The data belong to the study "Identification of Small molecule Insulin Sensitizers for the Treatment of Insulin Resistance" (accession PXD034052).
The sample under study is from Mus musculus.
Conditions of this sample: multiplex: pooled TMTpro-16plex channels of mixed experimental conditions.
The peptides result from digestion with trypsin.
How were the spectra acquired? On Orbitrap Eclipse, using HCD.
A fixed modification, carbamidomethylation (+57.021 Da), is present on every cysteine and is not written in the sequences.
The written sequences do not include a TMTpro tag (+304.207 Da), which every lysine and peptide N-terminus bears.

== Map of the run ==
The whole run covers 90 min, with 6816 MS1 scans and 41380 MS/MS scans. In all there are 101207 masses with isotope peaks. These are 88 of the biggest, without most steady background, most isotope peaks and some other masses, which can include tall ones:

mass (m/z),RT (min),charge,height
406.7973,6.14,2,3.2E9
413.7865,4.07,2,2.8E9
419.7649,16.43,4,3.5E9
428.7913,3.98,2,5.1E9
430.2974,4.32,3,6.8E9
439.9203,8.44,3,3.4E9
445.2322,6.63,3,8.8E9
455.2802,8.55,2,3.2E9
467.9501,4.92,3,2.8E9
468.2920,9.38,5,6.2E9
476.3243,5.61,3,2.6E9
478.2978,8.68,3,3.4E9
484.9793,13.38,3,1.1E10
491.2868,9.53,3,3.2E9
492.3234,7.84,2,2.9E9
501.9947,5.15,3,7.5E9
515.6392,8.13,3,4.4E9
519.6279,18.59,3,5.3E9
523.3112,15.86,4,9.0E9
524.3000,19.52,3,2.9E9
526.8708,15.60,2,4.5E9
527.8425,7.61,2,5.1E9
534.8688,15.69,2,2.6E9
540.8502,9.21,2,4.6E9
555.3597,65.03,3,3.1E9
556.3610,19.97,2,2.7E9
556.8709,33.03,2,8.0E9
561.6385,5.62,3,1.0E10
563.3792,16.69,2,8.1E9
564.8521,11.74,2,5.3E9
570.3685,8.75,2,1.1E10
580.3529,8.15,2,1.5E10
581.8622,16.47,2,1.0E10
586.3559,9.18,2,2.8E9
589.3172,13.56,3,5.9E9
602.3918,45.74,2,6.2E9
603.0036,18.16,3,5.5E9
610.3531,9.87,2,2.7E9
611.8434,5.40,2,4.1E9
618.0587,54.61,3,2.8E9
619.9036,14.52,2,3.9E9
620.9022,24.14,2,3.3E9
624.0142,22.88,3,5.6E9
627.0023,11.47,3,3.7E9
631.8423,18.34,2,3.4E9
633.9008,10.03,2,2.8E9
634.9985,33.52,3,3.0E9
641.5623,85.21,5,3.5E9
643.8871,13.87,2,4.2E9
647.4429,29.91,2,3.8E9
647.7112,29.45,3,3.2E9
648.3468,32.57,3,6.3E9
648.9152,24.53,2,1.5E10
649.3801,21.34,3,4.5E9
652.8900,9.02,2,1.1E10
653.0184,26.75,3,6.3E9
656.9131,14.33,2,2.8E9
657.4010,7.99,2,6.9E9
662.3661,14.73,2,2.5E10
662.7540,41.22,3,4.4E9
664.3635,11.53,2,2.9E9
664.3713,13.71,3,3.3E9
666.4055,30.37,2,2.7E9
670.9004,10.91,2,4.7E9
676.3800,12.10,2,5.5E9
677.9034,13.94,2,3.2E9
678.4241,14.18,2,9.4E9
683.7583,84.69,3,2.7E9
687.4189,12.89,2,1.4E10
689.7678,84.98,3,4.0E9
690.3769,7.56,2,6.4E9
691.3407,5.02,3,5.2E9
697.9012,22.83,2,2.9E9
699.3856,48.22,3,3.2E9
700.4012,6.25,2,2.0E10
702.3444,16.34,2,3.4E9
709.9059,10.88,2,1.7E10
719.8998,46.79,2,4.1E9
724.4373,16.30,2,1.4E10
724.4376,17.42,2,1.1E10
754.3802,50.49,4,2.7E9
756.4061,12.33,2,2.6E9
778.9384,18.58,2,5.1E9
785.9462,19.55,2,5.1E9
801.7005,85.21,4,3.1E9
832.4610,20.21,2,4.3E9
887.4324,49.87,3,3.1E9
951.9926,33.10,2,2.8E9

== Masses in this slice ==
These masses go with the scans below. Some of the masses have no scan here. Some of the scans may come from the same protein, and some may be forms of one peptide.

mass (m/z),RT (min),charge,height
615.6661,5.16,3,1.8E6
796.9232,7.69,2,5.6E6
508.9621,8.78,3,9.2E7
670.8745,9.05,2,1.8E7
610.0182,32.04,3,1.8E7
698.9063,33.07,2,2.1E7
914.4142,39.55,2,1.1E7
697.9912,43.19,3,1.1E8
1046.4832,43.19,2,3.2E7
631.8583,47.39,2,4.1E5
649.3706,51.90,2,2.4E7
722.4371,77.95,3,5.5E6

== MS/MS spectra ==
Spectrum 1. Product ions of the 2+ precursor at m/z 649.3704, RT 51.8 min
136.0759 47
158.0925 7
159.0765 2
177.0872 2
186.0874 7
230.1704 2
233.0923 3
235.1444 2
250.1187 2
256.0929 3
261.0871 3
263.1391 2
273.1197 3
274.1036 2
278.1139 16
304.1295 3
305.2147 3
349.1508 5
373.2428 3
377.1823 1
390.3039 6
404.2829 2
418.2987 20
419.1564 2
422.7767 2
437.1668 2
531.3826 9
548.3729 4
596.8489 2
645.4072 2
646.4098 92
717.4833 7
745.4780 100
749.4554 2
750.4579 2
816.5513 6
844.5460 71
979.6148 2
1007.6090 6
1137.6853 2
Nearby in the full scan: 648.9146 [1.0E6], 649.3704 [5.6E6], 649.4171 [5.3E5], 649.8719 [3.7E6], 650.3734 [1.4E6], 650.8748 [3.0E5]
Assignments: y2 +AS (177.09) | b1 +I (418.30) | b2 +I (531.38) | b3 +D (646.41) | b4 +V (745.48) | b5 +V (844.55) | b6 +Y (1007.61) | y2-H2O (159.08) | y3-H2O (273.12) | y3-NH3 (274.10) | y4-NH3 (437.17) | a1 (390.30) | a4 (717.48) | a5 (816.55) | a6 (979.61) | internal-NA-CO (158.09) | internal-NA (186.09) | internal-VY-CO (235.14) | internal-YN-CO (250.12) | internal-VY (263.14) | internal-YN (278.11) | internal-YNA (349.15) | internal-VYN (377.18) | imm. Y (136.08) | cleaved tag (305.21)
Candidate: IIDVVYNAS, 0.99
Protein: Small ribosomal subunit protein eS8 (Rps8, P62242)

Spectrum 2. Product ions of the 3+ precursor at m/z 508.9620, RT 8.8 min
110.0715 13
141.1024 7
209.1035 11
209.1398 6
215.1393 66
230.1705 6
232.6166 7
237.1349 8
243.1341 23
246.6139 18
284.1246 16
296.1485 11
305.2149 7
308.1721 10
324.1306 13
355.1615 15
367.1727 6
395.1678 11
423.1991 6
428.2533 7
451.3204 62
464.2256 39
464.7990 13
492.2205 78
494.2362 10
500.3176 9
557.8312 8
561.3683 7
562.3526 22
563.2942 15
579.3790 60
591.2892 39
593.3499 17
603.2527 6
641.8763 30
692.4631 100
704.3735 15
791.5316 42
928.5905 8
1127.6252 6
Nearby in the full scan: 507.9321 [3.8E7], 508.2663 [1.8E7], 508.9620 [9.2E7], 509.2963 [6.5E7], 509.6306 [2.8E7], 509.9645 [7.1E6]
Assignments: none made
Candidate: unknown

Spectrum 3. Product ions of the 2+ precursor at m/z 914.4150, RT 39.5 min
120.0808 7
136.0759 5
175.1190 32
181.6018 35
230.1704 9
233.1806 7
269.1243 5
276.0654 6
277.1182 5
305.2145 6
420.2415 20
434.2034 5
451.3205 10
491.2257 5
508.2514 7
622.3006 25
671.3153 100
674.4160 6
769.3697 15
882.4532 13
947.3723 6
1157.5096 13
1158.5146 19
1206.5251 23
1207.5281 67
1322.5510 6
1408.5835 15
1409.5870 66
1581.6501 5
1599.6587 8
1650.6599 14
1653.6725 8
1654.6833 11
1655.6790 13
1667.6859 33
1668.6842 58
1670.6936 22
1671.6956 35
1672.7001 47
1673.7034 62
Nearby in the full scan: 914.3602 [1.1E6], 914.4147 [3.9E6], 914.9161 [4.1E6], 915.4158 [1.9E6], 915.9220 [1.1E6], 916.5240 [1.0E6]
Assignments: y1 +R (175.12) | y4 +GFE (508.25) | y5 +Y (671.32) | y9 (1206.53) | y11 +SD (1408.58) | b1 +D (420.24) | b3 +SD (622.30) | b4 +F (769.37) | b5 +L (882.45) | b7 +CD (1157.51) | y3-NH3 (434.20) | y4-NH3 (491.23) | imm. F (120.08) | imm. Y (136.08) | cleaved tag (305.21)
Candidate: DSDFLCDYGFER, 0.99
Protein: VPS10 domain-containing receptor SorCS2 (Sorcs2, Q9EPR5)

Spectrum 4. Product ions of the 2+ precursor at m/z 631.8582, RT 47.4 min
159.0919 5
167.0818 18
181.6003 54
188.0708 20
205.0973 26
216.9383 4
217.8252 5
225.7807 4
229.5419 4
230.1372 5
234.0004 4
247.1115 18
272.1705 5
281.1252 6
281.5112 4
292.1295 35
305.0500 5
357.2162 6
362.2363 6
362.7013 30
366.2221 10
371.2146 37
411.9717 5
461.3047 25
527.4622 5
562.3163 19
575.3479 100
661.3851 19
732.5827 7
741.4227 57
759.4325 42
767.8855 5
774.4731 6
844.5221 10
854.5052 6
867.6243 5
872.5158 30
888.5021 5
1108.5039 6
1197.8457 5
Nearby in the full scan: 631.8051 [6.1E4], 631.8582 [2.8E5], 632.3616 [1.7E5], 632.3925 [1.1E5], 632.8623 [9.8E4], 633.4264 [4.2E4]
Assignments: y1 +W (205.10) | y2 +S (292.13) | b1 +G (362.24) | b2 +V (461.30) | b3 +N (575.35) | b5 +PS (759.43) | b6 +L (872.52) | b5-H2O (741.42) | b6-H2O (854.51) | a6 (844.52) | imm. W (159.09)
Candidate: GVNPSLVSW, 0.99
Protein: Large proline-rich protein BAG6 (Bag6, Q9Z1R2)

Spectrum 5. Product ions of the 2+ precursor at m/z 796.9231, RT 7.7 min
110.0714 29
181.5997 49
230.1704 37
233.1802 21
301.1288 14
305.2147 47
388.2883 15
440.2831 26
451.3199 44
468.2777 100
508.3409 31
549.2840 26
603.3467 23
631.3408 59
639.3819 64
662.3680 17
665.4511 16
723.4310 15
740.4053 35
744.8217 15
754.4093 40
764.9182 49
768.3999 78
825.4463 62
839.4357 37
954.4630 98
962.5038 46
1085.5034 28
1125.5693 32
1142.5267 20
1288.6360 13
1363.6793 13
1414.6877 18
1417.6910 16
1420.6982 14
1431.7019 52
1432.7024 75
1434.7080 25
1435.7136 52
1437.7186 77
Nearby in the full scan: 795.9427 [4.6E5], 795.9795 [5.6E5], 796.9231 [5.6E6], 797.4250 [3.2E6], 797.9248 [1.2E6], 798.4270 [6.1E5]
Assignments: y1 +K (451.32) | y2 +G (508.34) | y3 +M (639.38) | y4 +D (754.41) | y5 +A (825.45) | y6 +H (962.50) | y7 +Y (1125.57) | b1 +Y (468.28) | b2 +Y (631.34) | b3 +H (768.40) | b4 +A (839.44) | b5 +D (954.46) | b6 +M (1085.50) | b7 +G (1142.53) | a1 (440.28) | a2 (603.35) | a3 (740.41) | internal-YH (301.13) | imm. H (110.07) | cleaved tag (305.21)
Candidate: YYHADMGK, 0.99
Protein: VPS10 domain-containing receptor SorCS2 (Sorcs2, Q9EPR5)

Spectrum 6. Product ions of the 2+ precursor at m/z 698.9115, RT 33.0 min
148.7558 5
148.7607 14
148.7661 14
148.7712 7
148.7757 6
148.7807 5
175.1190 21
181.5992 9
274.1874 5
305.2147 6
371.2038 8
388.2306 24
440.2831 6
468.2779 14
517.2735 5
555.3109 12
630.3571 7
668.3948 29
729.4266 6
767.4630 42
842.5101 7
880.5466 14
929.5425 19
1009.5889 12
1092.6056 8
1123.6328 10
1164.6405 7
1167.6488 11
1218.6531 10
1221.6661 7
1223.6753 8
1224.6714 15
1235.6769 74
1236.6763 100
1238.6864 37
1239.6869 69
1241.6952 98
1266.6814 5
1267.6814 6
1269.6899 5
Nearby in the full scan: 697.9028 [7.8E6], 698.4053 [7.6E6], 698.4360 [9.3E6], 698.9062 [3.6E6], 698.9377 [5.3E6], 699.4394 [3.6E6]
Assignments: y1 +R (175.12) | y2 +V (274.19) | y3 +N (388.23) | y4 +E (517.27) | y5 +L (630.36) | y6 +V (729.43) | y7 +L (842.51) | y8 +S (929.54) | b1 +Y (468.28) | b2 +S (555.31) | b3 +L (668.39) | b4 +V (767.46) | b5 +L (880.55) | b6 +E (1009.59) | b7 +N (1123.63) | y3-NH3 (371.20) | a1 (440.28) | cleaved tag (305.21)
Candidate: YSLVLENVR, 0.99
Protein: VPS10 domain-containing receptor SorCS2 (Sorcs2, Q9EPR5)

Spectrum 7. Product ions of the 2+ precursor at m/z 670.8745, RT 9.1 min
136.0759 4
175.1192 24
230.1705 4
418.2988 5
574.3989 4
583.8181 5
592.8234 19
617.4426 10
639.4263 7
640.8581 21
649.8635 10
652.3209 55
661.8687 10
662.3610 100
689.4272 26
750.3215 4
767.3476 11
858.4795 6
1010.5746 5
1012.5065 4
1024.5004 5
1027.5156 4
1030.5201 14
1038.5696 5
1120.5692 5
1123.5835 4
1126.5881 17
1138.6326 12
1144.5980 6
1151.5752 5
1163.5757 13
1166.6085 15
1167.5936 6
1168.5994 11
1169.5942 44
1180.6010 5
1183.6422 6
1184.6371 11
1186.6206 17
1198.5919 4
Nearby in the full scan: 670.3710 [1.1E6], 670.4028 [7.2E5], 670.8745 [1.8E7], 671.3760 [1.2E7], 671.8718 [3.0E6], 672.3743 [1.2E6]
Assignments: y1 +R (175.12) | y4 +WYQ (652.32) | y5 +D (767.35) | b1 +I (418.30) | b2 +R (574.40) | b3 +D (689.43) | b5 +WY (1038.57) | b6(2+) +Q (583.82) | y5-NH3 (750.32) | b4-NH3 (858.48) | a5 (1010.57) | prec-H2O(2+) (661.87) | prec-NH3(2+) (662.36) | imm. Y (136.08)
Candidate: IRDWYQR, 0.90
Protein: Keratin, type I cytoskeletal 14 (KRT14, P02533, Homo sapiens) (or a close relative), a common contaminant

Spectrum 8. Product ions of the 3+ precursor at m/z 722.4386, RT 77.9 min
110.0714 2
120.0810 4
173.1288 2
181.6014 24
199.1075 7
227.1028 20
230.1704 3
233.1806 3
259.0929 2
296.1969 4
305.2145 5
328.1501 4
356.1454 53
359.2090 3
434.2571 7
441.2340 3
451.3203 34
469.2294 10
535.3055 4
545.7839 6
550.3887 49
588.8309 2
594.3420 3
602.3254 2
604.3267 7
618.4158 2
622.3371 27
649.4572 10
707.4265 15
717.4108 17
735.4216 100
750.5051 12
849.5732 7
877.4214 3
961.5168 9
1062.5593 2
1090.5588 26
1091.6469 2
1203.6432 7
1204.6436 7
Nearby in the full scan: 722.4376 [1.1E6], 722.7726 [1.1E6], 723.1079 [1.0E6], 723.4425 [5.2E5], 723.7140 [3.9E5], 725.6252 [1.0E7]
Assignments: y1 +K (451.32) | y2 +V (550.39) | y3 +V (649.46) | y4 +T (750.51) | y5 +V (849.57) | b1 +E (434.26) | b2 +T (535.31) | b3 +S (622.34) | b4 +I (735.42) | b6 +PE (961.52) | b7 +E (1090.56) | b8 +L (1203.64) | y10-NH3(2+) (707.43) | b3-H2O (604.33) | b4-H2O (717.41) | a3 (594.34) | a7 (1062.56) | internal-PE-CO (199.11) | internal-PE (227.10) | internal-EE (259.09) | internal-PEE (356.15) | internal-IPEE (469.23) | cleaved tag (305.21) | b8 iso1 (1204.64)
Candidate: ETSIPEELLVTVVK, 0.99
Protein: VPS10 domain-containing receptor SorCS2 (Sorcs2, Q9EPR5)

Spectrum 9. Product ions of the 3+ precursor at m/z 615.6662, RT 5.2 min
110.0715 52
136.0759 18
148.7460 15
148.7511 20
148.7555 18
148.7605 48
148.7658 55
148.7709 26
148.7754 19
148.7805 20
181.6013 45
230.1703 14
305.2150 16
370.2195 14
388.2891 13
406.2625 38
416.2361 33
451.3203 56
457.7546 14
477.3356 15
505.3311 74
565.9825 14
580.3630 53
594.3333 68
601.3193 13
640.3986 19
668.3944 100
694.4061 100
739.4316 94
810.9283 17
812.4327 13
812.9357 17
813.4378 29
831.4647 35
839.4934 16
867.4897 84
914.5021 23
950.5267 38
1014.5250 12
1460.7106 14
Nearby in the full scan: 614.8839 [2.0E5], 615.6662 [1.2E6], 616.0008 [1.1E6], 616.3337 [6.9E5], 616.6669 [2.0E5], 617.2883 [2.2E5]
Assignments: y1 +K (451.32) | y2 +E (580.36) | y3 +N (694.41) | y4 +H (831.46) | y4(2+) (416.24) | b1 +T (406.26) | b2 +V (505.33) | b3 +Y (668.39) | b4 +A (739.43) | b5 +Q (867.49) | b6 +M[+15.9949] (1014.53) | y5-CH4SO (914.50) | b6-CH4SO (950.53) | a2 (477.34) | a3 (640.40) | a5 (839.49) | prec-CH4SO(3+) (594.33) | imm. H (110.07) | imm. Y (136.08) | cleaved tag (305.22)
Candidate: TVYAQM[+15.9949]HNEK, 0.99
Protein: VPS10 domain-containing receptor SorCS2 (Sorcs2, Q9EPR5)

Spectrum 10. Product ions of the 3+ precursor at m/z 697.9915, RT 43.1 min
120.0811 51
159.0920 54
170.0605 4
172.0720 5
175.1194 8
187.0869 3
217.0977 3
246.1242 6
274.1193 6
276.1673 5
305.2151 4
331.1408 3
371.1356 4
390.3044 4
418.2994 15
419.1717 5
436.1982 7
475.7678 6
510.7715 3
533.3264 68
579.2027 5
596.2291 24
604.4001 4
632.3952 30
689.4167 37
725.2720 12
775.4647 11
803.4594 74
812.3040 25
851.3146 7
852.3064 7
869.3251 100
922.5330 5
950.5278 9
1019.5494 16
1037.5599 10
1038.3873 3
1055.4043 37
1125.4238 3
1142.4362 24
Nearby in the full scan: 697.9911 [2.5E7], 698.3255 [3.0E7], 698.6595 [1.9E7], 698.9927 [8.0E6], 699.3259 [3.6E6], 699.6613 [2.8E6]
Assignments: y1 +R (175.12) | y2 +T (276.17) | y3 +C (436.20) | y4 +C (596.23) | y5 +E (725.27) | y6 +S (812.30) | y7 +G (869.33) | y8 +W (1055.40) | y9 +S (1142.44) | b1 +L (418.30) | b2 +D (533.33) | b3 +V (632.40) | b4 +G (689.42) | b5 +N (803.46) | b6 +F (950.53) | b7 +S (1037.56) | y3-NH3 (419.17) | y4-NH3 (579.20) | y7-H2O (851.31) | y7-NH3 (852.31) | y8-NH3 (1038.39) | b7-H2O (1019.55) | a1 (390.30) | a3 (604.40) | a5 (775.46) | a6 (922.53) | internal-GN (172.07) | internal-SW-CO (246.12) | internal-SW (274.12) | internal-SWG (331.14) | imm. F (120.08) | imm. W (159.09) | cleaved tag (305.22)
Candidate: LDVGNFSWGSECCTR, 0.99
Protein: Small ribosomal subunit protein eS8 (Rps8, P62242)

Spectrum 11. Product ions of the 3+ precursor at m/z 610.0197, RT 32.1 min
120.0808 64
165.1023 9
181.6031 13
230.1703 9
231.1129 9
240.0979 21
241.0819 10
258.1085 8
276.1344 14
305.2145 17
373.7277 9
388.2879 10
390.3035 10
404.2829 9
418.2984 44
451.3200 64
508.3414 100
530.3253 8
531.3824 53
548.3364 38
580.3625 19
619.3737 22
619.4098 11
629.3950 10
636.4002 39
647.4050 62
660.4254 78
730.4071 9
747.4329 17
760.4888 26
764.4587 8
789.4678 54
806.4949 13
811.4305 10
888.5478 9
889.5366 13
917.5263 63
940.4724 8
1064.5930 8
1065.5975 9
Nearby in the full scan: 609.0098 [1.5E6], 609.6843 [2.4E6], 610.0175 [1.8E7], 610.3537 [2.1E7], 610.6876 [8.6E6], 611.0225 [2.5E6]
Assignments: y1 +K (451.32) | y2 +G (508.34) | y3 +Q (636.40) | y4 +Q (764.46) | b1 +L (418.30) | b2 +L (531.38) | b3 +E (660.43) | b4 +E (789.47) | b5 +Q (917.53) | b6 +F (1064.59) | y3-NH3 (619.37) | y4-NH3 (747.43) | a1 (390.30) | a5 (889.54) | internal-EQ-H2O (240.10) | internal-EQ (258.11) | internal-QF (276.13) | imm. F (120.08) | cleaved tag (305.21) | b6 iso1 (1065.60)
Candidate: LLEEQFQQGK, 0.99
Protein: Small ribosomal subunit protein eS8 (Rps8, P62242)

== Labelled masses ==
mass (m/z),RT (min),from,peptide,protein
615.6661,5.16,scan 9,TVYAQM[+15.9949]HNEK,Sorcs2
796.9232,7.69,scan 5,YYHADMGK,Sorcs2
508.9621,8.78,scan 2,unlabelled,-
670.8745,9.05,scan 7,IRDWYQR,"KRT14 of Homo sapiens (or a close relative), a contaminant"
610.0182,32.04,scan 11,LLEEQFQQGK,Rps8
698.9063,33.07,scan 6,YSLVLENVR,Sorcs2
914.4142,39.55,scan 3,DSDFLCDYGFER,Sorcs2
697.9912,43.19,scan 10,LDVGNFSWGSECCTR,Rps8
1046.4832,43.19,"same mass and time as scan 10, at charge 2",LDVGNFSWGSECCTR,Rps8
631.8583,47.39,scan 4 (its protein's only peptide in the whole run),GVNPSLVSW,Bag6 (rests on one peptide)
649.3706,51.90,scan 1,IIDVVYNAS,Rps8
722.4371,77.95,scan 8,ETSIPEELLVTVVK,Sorcs2

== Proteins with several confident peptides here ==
- Scans 1, 10 and 11: 3 peptides of Small ribosomal subunit protein eS8 (Rps8, P62242). These scans cover residues 60-74, 78-86 and 161-170 of its 208 residues.
- Scans 3, 5, 6, 8 and 9: 5 peptides of VPS10 domain-containing receptor SorCS2 (Sorcs2, Q9EPR5). These scans cover residues 168-175, 424-432, 703-714, 995-1008 and 1110-1119 of its 1159 residues.